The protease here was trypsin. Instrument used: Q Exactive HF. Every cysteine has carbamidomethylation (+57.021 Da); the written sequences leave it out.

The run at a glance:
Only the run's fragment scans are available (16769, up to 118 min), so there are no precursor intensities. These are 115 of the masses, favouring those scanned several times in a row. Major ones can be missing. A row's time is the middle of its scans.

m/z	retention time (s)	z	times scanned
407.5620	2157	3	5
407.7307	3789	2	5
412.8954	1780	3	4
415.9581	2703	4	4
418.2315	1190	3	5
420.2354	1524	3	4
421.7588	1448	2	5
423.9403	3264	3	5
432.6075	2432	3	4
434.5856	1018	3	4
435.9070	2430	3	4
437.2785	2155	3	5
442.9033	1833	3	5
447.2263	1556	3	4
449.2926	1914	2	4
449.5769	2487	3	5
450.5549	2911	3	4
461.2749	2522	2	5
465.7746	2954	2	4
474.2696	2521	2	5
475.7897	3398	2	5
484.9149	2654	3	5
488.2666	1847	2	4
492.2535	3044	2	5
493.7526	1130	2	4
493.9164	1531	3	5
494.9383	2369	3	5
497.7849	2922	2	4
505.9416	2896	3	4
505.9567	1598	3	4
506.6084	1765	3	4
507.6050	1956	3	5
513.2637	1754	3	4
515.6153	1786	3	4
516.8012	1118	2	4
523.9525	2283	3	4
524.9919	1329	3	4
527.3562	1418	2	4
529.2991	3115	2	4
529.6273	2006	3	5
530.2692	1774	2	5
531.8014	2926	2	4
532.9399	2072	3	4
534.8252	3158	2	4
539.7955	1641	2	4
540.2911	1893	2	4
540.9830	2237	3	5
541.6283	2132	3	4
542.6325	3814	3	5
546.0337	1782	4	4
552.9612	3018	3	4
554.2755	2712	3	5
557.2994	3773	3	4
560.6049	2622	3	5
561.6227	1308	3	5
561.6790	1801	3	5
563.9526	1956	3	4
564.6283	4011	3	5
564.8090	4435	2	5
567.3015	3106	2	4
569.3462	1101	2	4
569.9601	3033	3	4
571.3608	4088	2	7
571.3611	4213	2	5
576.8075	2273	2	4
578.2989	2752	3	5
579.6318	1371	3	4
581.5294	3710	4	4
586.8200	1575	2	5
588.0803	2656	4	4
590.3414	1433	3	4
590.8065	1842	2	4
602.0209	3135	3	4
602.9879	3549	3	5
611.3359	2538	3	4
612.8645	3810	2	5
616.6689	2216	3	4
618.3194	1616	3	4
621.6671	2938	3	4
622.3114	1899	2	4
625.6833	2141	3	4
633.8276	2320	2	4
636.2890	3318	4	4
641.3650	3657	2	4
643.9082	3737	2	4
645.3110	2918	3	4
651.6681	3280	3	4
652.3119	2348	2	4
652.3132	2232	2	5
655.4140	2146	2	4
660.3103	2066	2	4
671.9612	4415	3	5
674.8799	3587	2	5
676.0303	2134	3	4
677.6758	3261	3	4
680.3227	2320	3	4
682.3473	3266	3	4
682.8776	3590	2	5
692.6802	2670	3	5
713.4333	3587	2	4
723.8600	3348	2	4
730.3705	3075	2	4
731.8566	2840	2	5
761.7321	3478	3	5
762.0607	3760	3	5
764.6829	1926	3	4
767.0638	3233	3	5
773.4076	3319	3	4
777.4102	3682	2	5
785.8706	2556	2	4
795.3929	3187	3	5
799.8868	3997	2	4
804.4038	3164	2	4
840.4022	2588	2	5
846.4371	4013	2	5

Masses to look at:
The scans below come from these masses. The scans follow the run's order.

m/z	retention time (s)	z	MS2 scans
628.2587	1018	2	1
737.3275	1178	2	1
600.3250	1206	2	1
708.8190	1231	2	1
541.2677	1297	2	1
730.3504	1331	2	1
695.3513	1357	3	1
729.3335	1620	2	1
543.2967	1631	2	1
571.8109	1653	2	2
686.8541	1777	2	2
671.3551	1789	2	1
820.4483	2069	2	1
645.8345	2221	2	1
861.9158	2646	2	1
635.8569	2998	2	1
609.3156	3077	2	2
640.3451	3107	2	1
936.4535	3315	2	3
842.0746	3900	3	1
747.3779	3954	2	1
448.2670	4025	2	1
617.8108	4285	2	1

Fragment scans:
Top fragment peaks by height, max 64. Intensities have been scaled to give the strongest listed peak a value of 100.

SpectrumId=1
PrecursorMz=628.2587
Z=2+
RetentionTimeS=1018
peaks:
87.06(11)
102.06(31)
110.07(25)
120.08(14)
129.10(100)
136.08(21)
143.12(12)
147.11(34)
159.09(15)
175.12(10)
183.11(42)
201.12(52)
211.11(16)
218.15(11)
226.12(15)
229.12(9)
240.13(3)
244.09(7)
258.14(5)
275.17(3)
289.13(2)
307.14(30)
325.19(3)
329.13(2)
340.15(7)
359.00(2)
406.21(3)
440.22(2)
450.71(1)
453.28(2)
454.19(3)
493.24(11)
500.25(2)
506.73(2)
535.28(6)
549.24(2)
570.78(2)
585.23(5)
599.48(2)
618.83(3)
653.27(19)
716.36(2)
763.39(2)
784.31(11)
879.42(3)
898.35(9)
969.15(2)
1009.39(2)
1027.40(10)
Peak identities: 87.06 = immonium N, 102.06 = a1, 129.10 = y1-H2O, 147.11 = y1, 201.12 = a2, 211.11 = b2-H2O, 229.12 = b2, 244.09 = internal EN, 289.13 = y2-H2O, 307.14 = y2, 340.15 = b3-H2O, 406.21 = y3, 454.19 = b4-H2O, 493.24 = y4, 585.23 = b5-H2O, 653.27 = y5, 784.31 = y6, 898.35 = y7, 1009.39 = y8-H2O, 1027.40 = y8
Proposed peptide: EVENMCSVCK
Confidence in the match: almost certain

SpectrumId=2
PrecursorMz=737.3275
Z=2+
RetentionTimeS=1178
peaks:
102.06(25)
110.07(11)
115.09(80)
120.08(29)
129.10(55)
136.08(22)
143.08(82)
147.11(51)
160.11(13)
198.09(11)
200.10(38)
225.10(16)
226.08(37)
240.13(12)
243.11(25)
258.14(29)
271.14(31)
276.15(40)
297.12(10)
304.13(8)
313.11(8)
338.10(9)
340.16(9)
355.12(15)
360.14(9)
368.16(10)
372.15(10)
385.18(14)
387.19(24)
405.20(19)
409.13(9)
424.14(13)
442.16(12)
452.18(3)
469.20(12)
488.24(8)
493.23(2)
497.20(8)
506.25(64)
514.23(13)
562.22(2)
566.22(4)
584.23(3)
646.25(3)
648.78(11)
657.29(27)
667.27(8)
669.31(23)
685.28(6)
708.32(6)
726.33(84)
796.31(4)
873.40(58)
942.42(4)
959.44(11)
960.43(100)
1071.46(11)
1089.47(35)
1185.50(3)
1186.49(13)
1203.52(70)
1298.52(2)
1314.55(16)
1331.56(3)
Peak identities: 102.06 = immonium E, 115.09 = a2, 120.08 = immonium F, 129.10 = y1-H2O, 136.08 = immonium Y, 143.08 = b2, 147.11 = y1, 200.10 = internal AQ, 243.11 = internal QN, 258.14 = y2-H2O, 271.14 = b3, 276.15 = y2, 360.14 = internal TEE, 368.16 = b4-NH3, 372.15 = internal QNE, 385.18 = b4, 387.19 = y3-H2O, 405.20 = y3, 469.20 = internal FGYT, 488.24 = y4-H2O, 497.20 = b5-NH3, 506.25 = y4, 514.23 = b5, 584.23 = b6-NH3, 657.29 = y11-H2O++, 669.31 = y5, 708.32 = y6-H2O, 726.33 = y6, 873.40 = y7, 942.42 = y8-H2O, 960.43 = y8, 1071.46 = y9-H2O, 1089.47 = y9, 1185.50 = y10-H2O, 1186.49 = y10-NH3, 1203.52 = y10, 1314.55 = y11-NH3, 1331.56 = y11
Proposed peptide: AAQNESFGYTEEK
Confidence in the match: almost certain

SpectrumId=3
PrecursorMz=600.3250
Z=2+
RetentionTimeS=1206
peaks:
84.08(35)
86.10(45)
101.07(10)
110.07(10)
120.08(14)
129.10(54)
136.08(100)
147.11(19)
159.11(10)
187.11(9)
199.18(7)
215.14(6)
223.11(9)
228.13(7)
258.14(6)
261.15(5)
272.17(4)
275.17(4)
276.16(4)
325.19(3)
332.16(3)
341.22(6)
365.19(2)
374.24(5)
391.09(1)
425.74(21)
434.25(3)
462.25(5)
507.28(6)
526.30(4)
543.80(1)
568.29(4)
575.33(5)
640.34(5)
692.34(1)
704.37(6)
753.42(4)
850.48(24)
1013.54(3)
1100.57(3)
Peak identities: 84.08 = immonium K-NH3, 86.10 = immonium L/I, 110.07 = immonium H, 129.10 = y1-H2O, 136.08 = immonium Y, 147.11 = y1, 159.11 = a2, 187.11 = b2, 228.13 = internal IN, 258.14 = y2-H2O, 276.16 = y2, 325.19 = internal PIN, 332.16 = b3-H2O, 365.19 = internal INH, 425.74 = y7++, 462.25 = internal PINH, 507.28 = y8++, 526.30 = y4, 575.33 = internal PINHI, 640.34 = y5, 704.37 = internal PINHIE, 753.42 = y6, 850.48 = y7, 1013.54 = y8, 1100.57 = y9
Proposed peptide: VSYPINHIEK
Confidence in the match: almost certain

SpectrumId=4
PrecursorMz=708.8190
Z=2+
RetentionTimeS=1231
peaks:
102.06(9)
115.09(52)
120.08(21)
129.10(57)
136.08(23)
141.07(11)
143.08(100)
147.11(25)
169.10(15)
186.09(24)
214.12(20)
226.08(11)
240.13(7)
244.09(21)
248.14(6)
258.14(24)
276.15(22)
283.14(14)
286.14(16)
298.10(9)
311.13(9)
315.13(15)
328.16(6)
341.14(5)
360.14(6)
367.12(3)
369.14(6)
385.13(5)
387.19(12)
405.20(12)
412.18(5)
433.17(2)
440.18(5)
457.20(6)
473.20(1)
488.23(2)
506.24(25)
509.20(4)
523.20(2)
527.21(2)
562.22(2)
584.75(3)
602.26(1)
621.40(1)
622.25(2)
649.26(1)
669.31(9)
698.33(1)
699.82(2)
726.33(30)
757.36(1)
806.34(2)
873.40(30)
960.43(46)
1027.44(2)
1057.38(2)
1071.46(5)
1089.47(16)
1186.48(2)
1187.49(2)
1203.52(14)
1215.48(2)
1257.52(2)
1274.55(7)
Peak identities: 102.06 = immonium E, 115.09 = a2, 120.08 = immonium F, 129.10 = y1-H2O, 136.08 = immonium Y, 143.08 = b2, 147.11 = y1, 186.09 = internal AN, 214.12 = b3, 226.08 = internal NE-H2O, 244.09 = internal NE, 258.14 = y2-H2O, 276.15 = y2, 311.13 = b4-NH3, 315.13 = internal ANE, 328.16 = b4, 360.14 = internal TEE, 387.19 = y3-H2O, 405.20 = y3, 440.18 = b5-NH3, 457.20 = b5, 488.23 = y4-H2O, 506.24 = y4, 523.20 = internal YTEE, 527.21 = b6-NH3, 602.26 = y10++, 669.31 = y5, 726.33 = y6, 873.40 = y7, 960.43 = y8, 1071.46 = y9-H2O, 1089.47 = y9, 1186.48 = y10-NH3, 1187.49 = y10-NH3 M+1, 1203.52 = y10, 1257.52 = y11-NH3, 1274.55 = y11
Proposed peptide: AAANESFGYTEEK
Confidence in the match: almost certain

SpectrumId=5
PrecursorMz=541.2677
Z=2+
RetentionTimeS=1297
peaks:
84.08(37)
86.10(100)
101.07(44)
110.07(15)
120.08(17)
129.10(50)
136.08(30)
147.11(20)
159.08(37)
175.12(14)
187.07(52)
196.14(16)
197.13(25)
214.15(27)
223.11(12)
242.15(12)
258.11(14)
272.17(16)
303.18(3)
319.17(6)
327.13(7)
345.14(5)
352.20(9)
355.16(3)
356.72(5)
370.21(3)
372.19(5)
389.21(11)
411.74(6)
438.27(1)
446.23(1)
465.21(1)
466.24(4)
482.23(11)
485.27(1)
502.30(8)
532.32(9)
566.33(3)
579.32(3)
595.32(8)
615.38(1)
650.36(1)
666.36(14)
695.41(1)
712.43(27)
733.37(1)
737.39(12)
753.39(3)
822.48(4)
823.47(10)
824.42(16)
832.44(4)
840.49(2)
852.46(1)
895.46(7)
Peak identities: 86.10 = immonium L/I, 136.08 = immonium Y, 159.08 = a2, 175.12 = y1, 187.07 = b2, 258.11 = b3, 319.17 = y3, 327.13 = b4-H2O, 345.14 = b4, 465.21 = y4-NH3, 482.23 = y4, 595.32 = y5, 666.36 = y6, 737.39 = y7, 824.42 = y8, 895.46 = y9
Proposed peptide: DAASAAIYGSR
Confidence in the match: highly likely
Lower-ranked matches: DAASSAIYGAR (less likely)
The evidence is split between these peptides.

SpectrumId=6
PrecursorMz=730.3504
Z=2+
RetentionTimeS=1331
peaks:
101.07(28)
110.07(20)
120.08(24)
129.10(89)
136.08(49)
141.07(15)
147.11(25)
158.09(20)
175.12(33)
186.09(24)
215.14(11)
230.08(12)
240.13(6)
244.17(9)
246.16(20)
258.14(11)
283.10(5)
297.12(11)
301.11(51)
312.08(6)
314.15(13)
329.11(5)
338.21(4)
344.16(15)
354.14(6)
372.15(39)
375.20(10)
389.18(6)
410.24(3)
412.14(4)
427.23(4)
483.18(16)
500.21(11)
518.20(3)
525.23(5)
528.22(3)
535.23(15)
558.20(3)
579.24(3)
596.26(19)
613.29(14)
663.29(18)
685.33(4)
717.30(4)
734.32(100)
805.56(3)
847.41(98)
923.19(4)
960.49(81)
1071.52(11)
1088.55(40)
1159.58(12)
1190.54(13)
Peak identities: 101.07 = immonium Q, 158.09 = y1-NH3, 175.12 = y1, 186.09 = internal NA, 230.08 = internal DN, 246.16 = y2, 283.10 = b3-H2O, 301.11 = b3, 314.15 = internal NAQ, 344.16 = a4, 354.14 = b4-H2O, 372.15 = b4, 375.20 = y3, 427.23 = internal NAQL, 483.18 = b5-NH3, 500.21 = b5, 518.20 = y4-NH3, 535.23 = y4, 596.26 = b6-NH3, 613.29 = b6, 663.29 = y5, 717.30 = y6-NH3, 734.32 = y6, 847.41 = y7, 960.49 = y8, 1071.52 = y9-NH3, 1088.55 = y9, 1159.58 = y10
Proposed peptide: ADNAQLIAQCEAR
Confidence in the match: almost certain

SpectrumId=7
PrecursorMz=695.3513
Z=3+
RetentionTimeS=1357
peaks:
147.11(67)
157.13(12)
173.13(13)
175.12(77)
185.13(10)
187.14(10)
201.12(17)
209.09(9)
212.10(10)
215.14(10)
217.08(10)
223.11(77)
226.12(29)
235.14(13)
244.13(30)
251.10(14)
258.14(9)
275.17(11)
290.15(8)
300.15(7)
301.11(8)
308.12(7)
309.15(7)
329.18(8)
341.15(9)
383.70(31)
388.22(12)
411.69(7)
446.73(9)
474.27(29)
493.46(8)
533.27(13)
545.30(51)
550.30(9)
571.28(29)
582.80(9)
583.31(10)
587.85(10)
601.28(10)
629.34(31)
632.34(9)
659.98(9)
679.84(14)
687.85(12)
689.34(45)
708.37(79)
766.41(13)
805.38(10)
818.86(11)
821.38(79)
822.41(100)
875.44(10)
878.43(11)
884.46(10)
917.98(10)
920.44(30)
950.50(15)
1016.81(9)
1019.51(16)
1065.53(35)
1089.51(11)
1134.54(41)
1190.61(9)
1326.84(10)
Peak identities: 157.13 = internal AI-CO, 175.12 = y1, 185.13 = internal AI, 223.11 = a2, 244.13 = internal DK, 251.10 = b2, 290.15 = y2, 300.15 = internal AID, 308.12 = b3, 474.27 = y4, 533.27 = y9++, 545.30 = y5, 582.80 = y10++, 583.31 = y10++ M+1, 632.34 = y11++, 679.84 = b13-H2O++, 687.85 = y12-H2O++, 689.34 = precursor-H2O+++, 708.37 = y6, 805.38 = y7-NH3, 821.38 = b8, 822.41 = y7, 920.44 = b9, 950.50 = y8, 1019.51 = b10, 1065.53 = y9, 1134.54 = b11
Proposed peptide: SYGAKGQD[+14.0157]VVDKNYAAIDR
Confidence in the match: about even
Lower-ranked matches: SYGAK[+14.0157]GQDVVDKNYAAIDR (about even)
The site of the modification is ambiguous.

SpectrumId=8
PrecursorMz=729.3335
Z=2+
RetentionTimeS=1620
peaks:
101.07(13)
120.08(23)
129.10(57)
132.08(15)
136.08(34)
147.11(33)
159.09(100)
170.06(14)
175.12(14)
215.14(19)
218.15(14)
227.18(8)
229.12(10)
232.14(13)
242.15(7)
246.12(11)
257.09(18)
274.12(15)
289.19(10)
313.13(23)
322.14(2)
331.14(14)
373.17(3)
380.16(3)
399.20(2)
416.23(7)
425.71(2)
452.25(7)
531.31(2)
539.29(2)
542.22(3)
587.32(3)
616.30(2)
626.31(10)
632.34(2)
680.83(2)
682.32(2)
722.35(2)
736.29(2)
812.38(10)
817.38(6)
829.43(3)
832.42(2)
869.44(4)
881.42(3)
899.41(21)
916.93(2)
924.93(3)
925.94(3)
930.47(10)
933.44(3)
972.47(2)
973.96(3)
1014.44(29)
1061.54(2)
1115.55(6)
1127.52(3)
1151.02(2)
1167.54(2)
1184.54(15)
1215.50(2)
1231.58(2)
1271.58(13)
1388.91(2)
Peak identities: 129.10 = y1-H2O, 136.08 = immonium Y, 147.11 = y1, 159.09 = immonium W, 218.15 = y2, 229.12 = internal ID, 246.12 = a2, 274.12 = b2, 289.19 = y3, 313.13 = b3-H2O, 322.14 = internal SYA, 331.14 = b3, 373.17 = internal SGID, 452.25 = y4, 539.29 = y5, 626.31 = y6, 812.38 = y8, 899.41 = y9, 1014.44 = y10, 1127.52 = y11, 1184.54 = y12, 1271.58 = y13
Proposed peptide: WSGIDSGESSYAAK
Confidence in the match: almost certain

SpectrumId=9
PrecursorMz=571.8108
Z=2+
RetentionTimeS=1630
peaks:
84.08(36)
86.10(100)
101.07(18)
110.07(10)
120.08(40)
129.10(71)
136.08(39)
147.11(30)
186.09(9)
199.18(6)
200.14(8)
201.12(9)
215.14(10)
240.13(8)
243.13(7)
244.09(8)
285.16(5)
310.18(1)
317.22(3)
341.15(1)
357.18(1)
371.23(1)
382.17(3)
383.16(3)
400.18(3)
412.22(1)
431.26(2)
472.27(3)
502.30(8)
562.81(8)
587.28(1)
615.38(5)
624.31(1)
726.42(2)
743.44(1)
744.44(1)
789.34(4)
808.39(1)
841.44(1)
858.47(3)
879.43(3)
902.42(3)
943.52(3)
Peak identities: 84.08 = immonium K-NH3, 86.10 = immonium L/I, 101.07 = a1, 129.10 = y1-H2O, 147.11 = y1, 186.09 = b2, 244.09 = internal DQ, 285.16 = b3, 317.22 = y3, 357.18 = internal DQL, 382.17 = b4-H2O, 383.16 = b4-NH3, 400.18 = b4, 431.26 = y4, 502.30 = y5, 562.81 = precursor-H2O++, 615.38 = y6, 726.42 = y7-NH3, 743.44 = y7, 808.39 = b8-H2O, 841.44 = y8-NH3, 858.47 = y8, 879.43 = b9-H2O
Proposed peptide: QGVDQLANAVK
Confidence in the match: almost certain

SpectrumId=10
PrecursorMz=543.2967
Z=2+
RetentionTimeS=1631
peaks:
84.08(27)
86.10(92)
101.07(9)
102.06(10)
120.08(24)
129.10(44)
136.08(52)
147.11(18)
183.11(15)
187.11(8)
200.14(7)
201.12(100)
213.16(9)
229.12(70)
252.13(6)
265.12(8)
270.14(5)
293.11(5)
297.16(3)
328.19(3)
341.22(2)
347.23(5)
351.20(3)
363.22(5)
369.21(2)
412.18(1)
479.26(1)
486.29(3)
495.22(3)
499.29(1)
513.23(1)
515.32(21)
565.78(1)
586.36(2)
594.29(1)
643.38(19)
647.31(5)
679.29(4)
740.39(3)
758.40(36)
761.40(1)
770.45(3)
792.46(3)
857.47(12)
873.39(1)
Peak identities: 84.08 = immonium K-NH3, 86.10 = immonium L/I, 129.10 = y1-H2O, 147.11 = y1, 201.12 = a2, 213.16 = internal LV, 229.12 = b2, 252.13 = internal PAT-H2O, 270.14 = internal PAT, 297.16 = internal GAPA, 328.19 = b3, 347.23 = y3, 369.21 = internal PATV, 515.32 = y5, 586.36 = y6, 643.38 = y7, 740.39 = y8-H2O, 758.40 = y8, 857.47 = y9
Proposed peptide: DLVDGAPATVK
Confidence in the match: almost certain

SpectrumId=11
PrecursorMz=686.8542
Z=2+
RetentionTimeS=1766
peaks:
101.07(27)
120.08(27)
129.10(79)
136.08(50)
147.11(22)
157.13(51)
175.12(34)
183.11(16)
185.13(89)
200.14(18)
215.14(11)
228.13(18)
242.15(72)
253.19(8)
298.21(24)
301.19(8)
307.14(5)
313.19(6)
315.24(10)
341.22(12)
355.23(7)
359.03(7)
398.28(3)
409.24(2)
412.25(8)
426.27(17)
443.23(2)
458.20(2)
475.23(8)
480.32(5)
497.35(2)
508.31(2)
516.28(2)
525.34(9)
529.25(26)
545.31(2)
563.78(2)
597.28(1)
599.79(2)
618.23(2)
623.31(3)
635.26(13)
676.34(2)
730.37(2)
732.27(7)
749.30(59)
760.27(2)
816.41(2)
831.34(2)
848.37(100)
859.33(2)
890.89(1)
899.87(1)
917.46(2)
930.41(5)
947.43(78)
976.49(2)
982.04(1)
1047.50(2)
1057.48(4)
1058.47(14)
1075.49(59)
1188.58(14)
Peak identities: 101.07 = immonium Q, 157.13 = a2, 175.12 = y1, 185.13 = b2, 200.14 = internal QV-CO, 228.13 = internal QV, 242.15 = internal IQ, 298.21 = b3, 313.19 = internal VVN, 341.22 = internal IQV, 355.23 = internal LIQ, 398.28 = a4, 409.24 = b4-NH3, 426.27 = b4, 458.20 = y4-NH3, 475.23 = y4, 497.35 = a5, 508.31 = b5-NH3, 525.34 = b5, 529.25 = y9-H2O++, 618.23 = y5-NH3, 635.26 = y5, 732.27 = y6-NH3, 749.30 = y6, 831.34 = y7-NH3, 848.37 = y7, 930.41 = y8-NH3, 947.43 = y8, 1057.48 = y9-H2O, 1058.47 = y9-NH3, 1075.49 = y9, 1188.58 = y10
Proposed peptide: ALIQVVNCNGER
Confidence in the match: almost certain

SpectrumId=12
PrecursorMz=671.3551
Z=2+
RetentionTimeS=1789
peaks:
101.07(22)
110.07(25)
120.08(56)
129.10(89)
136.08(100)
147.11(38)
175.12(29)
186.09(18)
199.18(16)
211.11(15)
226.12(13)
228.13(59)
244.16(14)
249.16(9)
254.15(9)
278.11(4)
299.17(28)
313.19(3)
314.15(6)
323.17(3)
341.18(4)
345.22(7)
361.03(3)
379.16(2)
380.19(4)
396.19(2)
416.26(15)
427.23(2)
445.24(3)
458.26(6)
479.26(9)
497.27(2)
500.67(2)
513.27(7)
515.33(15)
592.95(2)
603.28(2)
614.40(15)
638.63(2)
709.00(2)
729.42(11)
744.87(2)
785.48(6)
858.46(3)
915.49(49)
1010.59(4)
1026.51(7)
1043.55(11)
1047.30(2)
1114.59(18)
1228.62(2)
Peak identities: 101.07 = immonium Q, 175.12 = y1, 211.11 = b2-NH3, 228.13 = b2, 299.17 = b3, 314.15 = internal NAQ, 345.22 = y3, 416.26 = y4, 427.23 = b4, 513.27 = y10-H2O++, 515.33 = y5, 614.40 = y6, 729.42 = y7, 858.46 = y8, 915.49 = y9, 1026.51 = y10-NH3, 1043.55 = y10, 1114.59 = y11, 1228.62 = y12
Proposed peptide: INAQGEDVVAGIR
Confidence in the match: highly likely

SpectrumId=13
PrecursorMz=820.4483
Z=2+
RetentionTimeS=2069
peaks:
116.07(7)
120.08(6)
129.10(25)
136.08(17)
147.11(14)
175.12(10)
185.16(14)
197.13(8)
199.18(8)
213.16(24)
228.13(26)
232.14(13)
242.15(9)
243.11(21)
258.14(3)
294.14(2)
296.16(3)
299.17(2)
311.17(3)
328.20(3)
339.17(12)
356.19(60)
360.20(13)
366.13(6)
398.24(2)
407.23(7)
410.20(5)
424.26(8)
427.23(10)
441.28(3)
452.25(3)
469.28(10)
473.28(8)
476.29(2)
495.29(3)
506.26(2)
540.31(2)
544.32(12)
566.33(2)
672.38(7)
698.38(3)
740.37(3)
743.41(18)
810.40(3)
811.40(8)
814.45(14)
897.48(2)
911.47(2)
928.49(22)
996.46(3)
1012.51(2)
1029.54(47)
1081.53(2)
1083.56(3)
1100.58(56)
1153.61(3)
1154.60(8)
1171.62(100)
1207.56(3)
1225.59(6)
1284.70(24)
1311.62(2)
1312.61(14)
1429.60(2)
Peak identities: 175.12 = y1, 228.13 = b2, 232.14 = y2, 242.15 = internal QI, 243.11 = internal NQ, 299.17 = internal LQG, 328.20 = a3, 339.17 = b3-NH3, 356.19 = b3, 360.20 = y3, 427.23 = internal NQIA, 441.28 = a4, 452.25 = b4-NH3, 469.28 = b4, 473.28 = y4, 540.31 = b5, 544.32 = y5, 672.38 = y6, 743.41 = y7, 814.45 = y8, 897.48 = b9, 911.47 = y9-NH3, 928.49 = y9, 1012.51 = y10-NH3, 1029.54 = y10, 1083.56 = y11-NH3, 1100.58 = y11, 1153.61 = y12-H2O, 1154.60 = y12-NH3, 1171.62 = y12, 1284.70 = y13
Proposed peptide: LNQIAATNAAQALQGR
Confidence in the match: almost certain

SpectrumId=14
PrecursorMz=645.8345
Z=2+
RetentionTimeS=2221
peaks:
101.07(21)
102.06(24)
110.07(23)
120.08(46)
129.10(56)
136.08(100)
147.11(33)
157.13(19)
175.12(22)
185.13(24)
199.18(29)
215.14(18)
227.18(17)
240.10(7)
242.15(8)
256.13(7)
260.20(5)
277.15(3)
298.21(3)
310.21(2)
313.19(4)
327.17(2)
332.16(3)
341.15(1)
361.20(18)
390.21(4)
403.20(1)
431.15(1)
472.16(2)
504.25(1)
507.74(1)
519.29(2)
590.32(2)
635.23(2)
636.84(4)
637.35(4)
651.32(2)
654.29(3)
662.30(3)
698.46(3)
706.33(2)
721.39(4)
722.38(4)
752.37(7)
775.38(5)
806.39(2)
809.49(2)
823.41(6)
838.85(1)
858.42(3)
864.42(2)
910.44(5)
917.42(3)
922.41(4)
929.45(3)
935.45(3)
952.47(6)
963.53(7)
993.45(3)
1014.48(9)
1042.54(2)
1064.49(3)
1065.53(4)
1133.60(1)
Peak identities: 102.06 = immonium E, 129.10 = y1-H2O, 147.11 = y1, 157.13 = a2, 185.13 = b2, 298.21 = b3, 662.30 = y6, 775.38 = y7, 858.42 = y8-CH4SO, 922.41 = y8, 929.45 = y9-CH4SO, 993.45 = y9, 1042.54 = y10-CH4SO
Proposed peptide: IALAM[+15.9949]IEDAEAK
Confidence in the match: almost certain

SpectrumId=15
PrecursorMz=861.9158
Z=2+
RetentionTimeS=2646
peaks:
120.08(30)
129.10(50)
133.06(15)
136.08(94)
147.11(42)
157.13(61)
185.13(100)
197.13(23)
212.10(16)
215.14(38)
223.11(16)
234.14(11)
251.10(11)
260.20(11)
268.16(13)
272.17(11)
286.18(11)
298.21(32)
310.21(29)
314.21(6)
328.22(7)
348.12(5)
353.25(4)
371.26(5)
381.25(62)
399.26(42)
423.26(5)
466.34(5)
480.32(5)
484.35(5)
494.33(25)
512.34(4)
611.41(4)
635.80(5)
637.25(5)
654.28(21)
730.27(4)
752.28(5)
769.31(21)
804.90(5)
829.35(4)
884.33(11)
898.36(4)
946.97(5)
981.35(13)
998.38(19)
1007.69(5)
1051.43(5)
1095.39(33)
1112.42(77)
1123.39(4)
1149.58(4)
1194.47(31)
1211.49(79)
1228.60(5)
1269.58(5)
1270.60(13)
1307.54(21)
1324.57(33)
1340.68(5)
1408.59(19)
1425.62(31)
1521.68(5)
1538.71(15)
Peak identities: 133.06 = y1, 136.08 = immonium Y, 157.13 = a2, 185.13 = b2, 197.13 = internal LT-H2O, 215.14 = internal LT, 223.11 = internal SY-CO, 251.10 = internal SY, 298.21 = b3, 310.21 = internal ILT-H2O, 314.21 = internal TLV, 328.22 = internal ILT, 371.26 = a4, 381.25 = b4-H2O, 399.26 = b4, 484.35 = a5, 494.33 = b5-H2O, 512.34 = b5, 611.41 = b6, 637.25 = y5-NH3, 654.28 = y5, 752.28 = y6-NH3, 769.31 = y6, 884.33 = y7, 981.35 = y8-NH3, 998.38 = y8, 1095.39 = y9-NH3, 1112.42 = y9, 1194.47 = y10-NH3, 1211.49 = y10, 1307.54 = y11-NH3, 1324.57 = y11, 1340.68 = b12, 1408.59 = y12-NH3, 1425.62 = y12, 1521.68 = y13-NH3, 1538.71 = y13
Proposed peptide: AILTLVNNDDRDSYN
Confidence in the match: almost certain

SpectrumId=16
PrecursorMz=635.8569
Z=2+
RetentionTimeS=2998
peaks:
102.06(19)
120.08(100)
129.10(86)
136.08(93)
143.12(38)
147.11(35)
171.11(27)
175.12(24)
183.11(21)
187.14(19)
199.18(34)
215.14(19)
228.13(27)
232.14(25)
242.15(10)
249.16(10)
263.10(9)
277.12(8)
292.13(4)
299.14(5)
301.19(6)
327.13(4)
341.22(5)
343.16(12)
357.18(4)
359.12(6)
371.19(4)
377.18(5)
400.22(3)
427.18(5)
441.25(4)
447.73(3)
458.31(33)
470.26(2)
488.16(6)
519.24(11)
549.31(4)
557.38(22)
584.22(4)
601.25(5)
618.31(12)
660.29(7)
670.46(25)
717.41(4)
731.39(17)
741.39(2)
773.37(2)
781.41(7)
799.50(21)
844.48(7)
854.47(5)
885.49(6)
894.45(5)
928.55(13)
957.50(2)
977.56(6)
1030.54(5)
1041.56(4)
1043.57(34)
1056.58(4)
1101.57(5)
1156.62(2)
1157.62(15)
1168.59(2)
Peak identities: 102.06 = immonium E, 175.12 = y1, 228.13 = b2, 232.14 = y2, 343.16 = b3, 359.12 = internal NDE, 458.31 = y4, 488.16 = internal NDEE, 557.38 = y5, 584.22 = b5-NH3, 601.25 = b5, 670.46 = y6, 799.50 = y7, 928.55 = y8, 1043.57 = y9, 1157.62 = y10
Proposed peptide: INDEELVLIGR
Confidence in the match: almost certain

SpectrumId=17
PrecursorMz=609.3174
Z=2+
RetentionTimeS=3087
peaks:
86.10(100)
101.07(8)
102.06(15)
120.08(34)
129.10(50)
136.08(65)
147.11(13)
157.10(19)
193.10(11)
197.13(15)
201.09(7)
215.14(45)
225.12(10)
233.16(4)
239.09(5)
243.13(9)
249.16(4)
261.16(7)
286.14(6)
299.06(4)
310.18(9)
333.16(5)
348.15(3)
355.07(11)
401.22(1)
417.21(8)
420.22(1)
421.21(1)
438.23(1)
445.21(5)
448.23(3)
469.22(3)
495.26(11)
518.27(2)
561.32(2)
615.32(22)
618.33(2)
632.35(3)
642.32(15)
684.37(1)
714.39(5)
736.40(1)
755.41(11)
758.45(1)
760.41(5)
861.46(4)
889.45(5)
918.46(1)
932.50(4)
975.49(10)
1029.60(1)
Peak identities: 102.06 = immonium E, 120.08 = immonium F, 129.10 = a2, 147.11 = y1, 157.10 = b2, 261.16 = y2, 286.14 = b3, 348.15 = internal EAF, 469.22 = internal PAWN, 518.27 = y4, 615.32 = y5, 714.39 = y6, 861.46 = y7, 932.50 = y8
Proposed peptide: GVEAFVPAWNK
Confidence in the match: almost certain

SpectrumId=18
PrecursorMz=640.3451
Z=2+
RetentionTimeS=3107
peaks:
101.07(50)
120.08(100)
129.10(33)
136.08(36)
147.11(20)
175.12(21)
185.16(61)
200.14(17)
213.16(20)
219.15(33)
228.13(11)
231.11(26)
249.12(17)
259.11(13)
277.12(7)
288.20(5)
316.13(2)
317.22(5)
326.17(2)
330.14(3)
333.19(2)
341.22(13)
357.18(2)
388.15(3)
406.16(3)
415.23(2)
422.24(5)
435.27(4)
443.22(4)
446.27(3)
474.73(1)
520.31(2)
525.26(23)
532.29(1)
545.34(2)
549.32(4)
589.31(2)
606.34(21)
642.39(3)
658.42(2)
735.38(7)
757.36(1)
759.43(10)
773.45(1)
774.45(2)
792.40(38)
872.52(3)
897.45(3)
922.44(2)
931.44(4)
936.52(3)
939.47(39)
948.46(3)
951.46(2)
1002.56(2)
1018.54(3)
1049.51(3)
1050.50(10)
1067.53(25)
Peak identities: 101.07 = immonium Q, 120.08 = immonium F, 175.12 = y1, 185.16 = a2, 213.16 = b2, 288.20 = y2, 341.22 = b3, 435.27 = y3, 525.26 = y9-H2O++, 532.29 = y4-NH3, 549.32 = y4, 589.31 = y5-NH3, 606.34 = y5, 735.38 = y6, 792.40 = y7, 922.44 = y8-NH3, 939.47 = y8, 1049.51 = y9-H2O, 1050.50 = y9-NH3, 1067.53 = y9
Proposed peptide: VIQFGEGNFLR
Confidence in the match: almost certain

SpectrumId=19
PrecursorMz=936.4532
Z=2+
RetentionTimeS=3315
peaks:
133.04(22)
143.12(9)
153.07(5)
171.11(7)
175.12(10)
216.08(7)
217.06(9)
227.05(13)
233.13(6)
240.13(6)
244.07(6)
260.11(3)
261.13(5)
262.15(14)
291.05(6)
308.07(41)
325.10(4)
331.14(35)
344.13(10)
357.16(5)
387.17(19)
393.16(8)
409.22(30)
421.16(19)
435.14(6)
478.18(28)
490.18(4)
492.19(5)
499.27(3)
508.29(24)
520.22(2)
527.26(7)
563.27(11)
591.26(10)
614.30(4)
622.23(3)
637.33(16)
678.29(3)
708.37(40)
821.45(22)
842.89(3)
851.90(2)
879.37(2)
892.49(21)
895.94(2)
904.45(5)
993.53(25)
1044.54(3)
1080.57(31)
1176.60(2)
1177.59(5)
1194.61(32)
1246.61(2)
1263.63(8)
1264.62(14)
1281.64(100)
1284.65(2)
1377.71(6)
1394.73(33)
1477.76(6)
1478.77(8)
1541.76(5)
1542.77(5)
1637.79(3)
Peak identities: no assignments
Proposed peptide: no peptide assigned

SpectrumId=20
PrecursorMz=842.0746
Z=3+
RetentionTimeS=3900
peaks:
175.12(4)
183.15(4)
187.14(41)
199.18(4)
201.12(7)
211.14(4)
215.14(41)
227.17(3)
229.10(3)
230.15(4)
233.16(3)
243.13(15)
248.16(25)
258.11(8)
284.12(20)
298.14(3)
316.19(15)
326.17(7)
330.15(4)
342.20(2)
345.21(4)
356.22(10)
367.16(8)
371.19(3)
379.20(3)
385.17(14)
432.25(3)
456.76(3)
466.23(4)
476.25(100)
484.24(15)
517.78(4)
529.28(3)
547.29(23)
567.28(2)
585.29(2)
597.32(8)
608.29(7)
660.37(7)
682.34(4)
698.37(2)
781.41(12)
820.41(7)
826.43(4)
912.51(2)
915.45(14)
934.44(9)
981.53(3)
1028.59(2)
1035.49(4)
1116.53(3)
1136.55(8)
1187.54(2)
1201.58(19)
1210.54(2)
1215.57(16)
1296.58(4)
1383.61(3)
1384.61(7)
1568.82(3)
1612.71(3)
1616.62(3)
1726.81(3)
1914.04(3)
Peak identities: 187.14 = a2, 201.12 = internal TV, 215.14 = b2, 229.10 = internal PM, 230.15 = y2-H2O, 248.16 = y2, 284.12 = internal PAD, 316.19 = b3, 330.15 = internal PMT, 379.20 = y3, 385.17 = internal TPAD, 476.25 = y4, 484.24 = internal PADTV, 529.28 = y5-H2O, 547.29 = y5, 597.32 = internal PADTVI, 660.37 = y6, 682.34 = b7-H2O, 781.41 = b8-H2O, 820.41 = y7, 912.51 = b9, 934.44 = y8, 981.53 = b10-H2O, 1035.49 = y9, 1136.55 = y10, 1296.58 = y11, 1383.61 = y12, 1612.71 = y15
Proposed peptide: TLTPADTVISAASCTTNCLAPMTK
Confidence in the match: almost certain

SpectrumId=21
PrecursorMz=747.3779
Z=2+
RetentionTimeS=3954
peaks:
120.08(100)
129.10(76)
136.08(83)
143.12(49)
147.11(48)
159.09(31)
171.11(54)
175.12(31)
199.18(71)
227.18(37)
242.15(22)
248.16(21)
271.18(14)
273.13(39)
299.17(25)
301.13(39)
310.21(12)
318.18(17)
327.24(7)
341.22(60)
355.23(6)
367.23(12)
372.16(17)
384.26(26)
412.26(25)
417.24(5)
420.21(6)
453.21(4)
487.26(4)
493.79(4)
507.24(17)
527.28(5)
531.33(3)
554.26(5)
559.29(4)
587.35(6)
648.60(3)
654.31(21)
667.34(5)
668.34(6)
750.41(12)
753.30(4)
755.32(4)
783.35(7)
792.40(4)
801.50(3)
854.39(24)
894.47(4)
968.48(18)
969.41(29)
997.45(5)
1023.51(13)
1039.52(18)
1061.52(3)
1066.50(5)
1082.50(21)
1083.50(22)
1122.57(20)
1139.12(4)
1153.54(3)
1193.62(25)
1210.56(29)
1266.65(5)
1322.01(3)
Peak identities: 136.08 = immonium Y, 159.09 = immonium W, 175.12 = y1, 273.13 = a2, 301.13 = b2, 341.22 = internal NIL, 372.16 = b3, 453.21 = y3, 554.26 = y4, 667.34 = y5, 894.47 = y7, 1023.51 = y8, 1122.57 = y9, 1193.62 = y10
Proposed peptide: NWAVENILTYDR
Confidence in the match: about even
Lower-ranked matches: NWAVENLLTYDR (about even)
Mass alone cannot separate the I and L versions.

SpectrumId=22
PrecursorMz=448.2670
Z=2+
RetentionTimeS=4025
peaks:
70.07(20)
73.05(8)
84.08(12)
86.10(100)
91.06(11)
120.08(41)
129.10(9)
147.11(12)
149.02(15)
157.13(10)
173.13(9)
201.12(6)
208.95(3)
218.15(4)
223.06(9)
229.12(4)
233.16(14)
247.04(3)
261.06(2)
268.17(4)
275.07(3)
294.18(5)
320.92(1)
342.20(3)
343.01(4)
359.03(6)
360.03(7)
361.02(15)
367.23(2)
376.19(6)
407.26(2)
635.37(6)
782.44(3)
Peak identities: 84.08 = immonium K-NH3, 86.10 = immonium L/I, 120.08 = immonium F, 129.10 = y1-H2O, 147.11 = y1, 201.12 = internal DI-CO, 229.12 = internal DI, 233.16 = a2, 294.18 = y2, 342.20 = internal DIL, 376.19 = b3, 407.26 = y3, 635.37 = y5, 782.44 = y6
Proposed peptide: LFDILFK
Confidence in the match: highly likely

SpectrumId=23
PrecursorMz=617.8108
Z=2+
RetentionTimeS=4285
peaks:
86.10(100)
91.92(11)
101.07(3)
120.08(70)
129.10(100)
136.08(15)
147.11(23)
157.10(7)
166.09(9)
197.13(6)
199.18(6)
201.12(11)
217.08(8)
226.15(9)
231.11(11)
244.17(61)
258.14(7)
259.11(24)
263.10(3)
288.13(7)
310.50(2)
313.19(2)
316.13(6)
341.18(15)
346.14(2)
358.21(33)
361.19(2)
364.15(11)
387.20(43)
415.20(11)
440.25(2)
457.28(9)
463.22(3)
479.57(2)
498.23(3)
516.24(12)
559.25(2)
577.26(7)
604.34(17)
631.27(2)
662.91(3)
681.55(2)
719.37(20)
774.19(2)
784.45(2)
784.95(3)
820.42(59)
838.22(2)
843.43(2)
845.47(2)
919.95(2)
Peak identities: 101.07 = immonium Q, 120.08 = immonium F, 129.10 = y1-H2O, 147.11 = y1, 157.10 = internal GV, 201.12 = internal VT, 217.08 = internal TD, 226.15 = y2-H2O, 231.11 = a2, 244.17 = y2, 258.14 = internal GVT, 259.11 = b2, 263.10 = internal DF, 288.13 = a3, 316.13 = b3, 341.18 = y3-NH3, 346.14 = internal TDF-H2O, 358.21 = y3, 361.19 = internal FVN, 364.15 = internal TDF, 387.20 = a4, 415.20 = b4, 440.25 = y4-NH3, 457.28 = y4, 463.22 = internal VTDF, 498.23 = b5-H2O, 516.24 = b5, 604.34 = y5, 631.27 = b6, 719.37 = y6, 820.42 = y7
Proposed peptide: [-17.0265]-QFGVTDFVNPK
Confidence in the match: almost certain

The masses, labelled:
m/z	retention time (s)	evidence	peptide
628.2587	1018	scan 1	EVENMCSVCK
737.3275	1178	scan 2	AAQNESFGYTEEK
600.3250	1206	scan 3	VSYPINHIEK
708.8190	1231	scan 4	AAANESFGYTEEK
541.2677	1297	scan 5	DAASAAIYGSR
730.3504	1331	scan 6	ADNAQLIAQCEAR
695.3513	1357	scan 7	SYGAKGQD[+14.0157]VVDKNYAAIDR (site uncertain)
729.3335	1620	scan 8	WSGIDSGESSYAAK
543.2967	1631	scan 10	DLVDGAPATVK
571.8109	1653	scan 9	QGVDQLANAVK
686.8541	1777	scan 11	ALIQVVNCNGER
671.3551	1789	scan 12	INAQGEDVVAGIR
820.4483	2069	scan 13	LNQIAATNAAQALQGR
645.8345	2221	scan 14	IALAM[+15.9949]IEDAEAK
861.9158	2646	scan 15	AILTLVNNDDRDSYN
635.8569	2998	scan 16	INDEELVLIGR
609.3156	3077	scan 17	GVEAFVPAWNK
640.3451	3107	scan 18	VIQFGEGNFLR
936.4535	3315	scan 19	unassigned
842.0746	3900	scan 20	TLTPADTVISAASCTTNCLAPMTK
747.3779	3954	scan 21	NWAVENILTYDR (I or L uncertain)
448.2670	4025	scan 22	LFDILFK
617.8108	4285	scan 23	[-17.0265]-QFGVTDFVNPK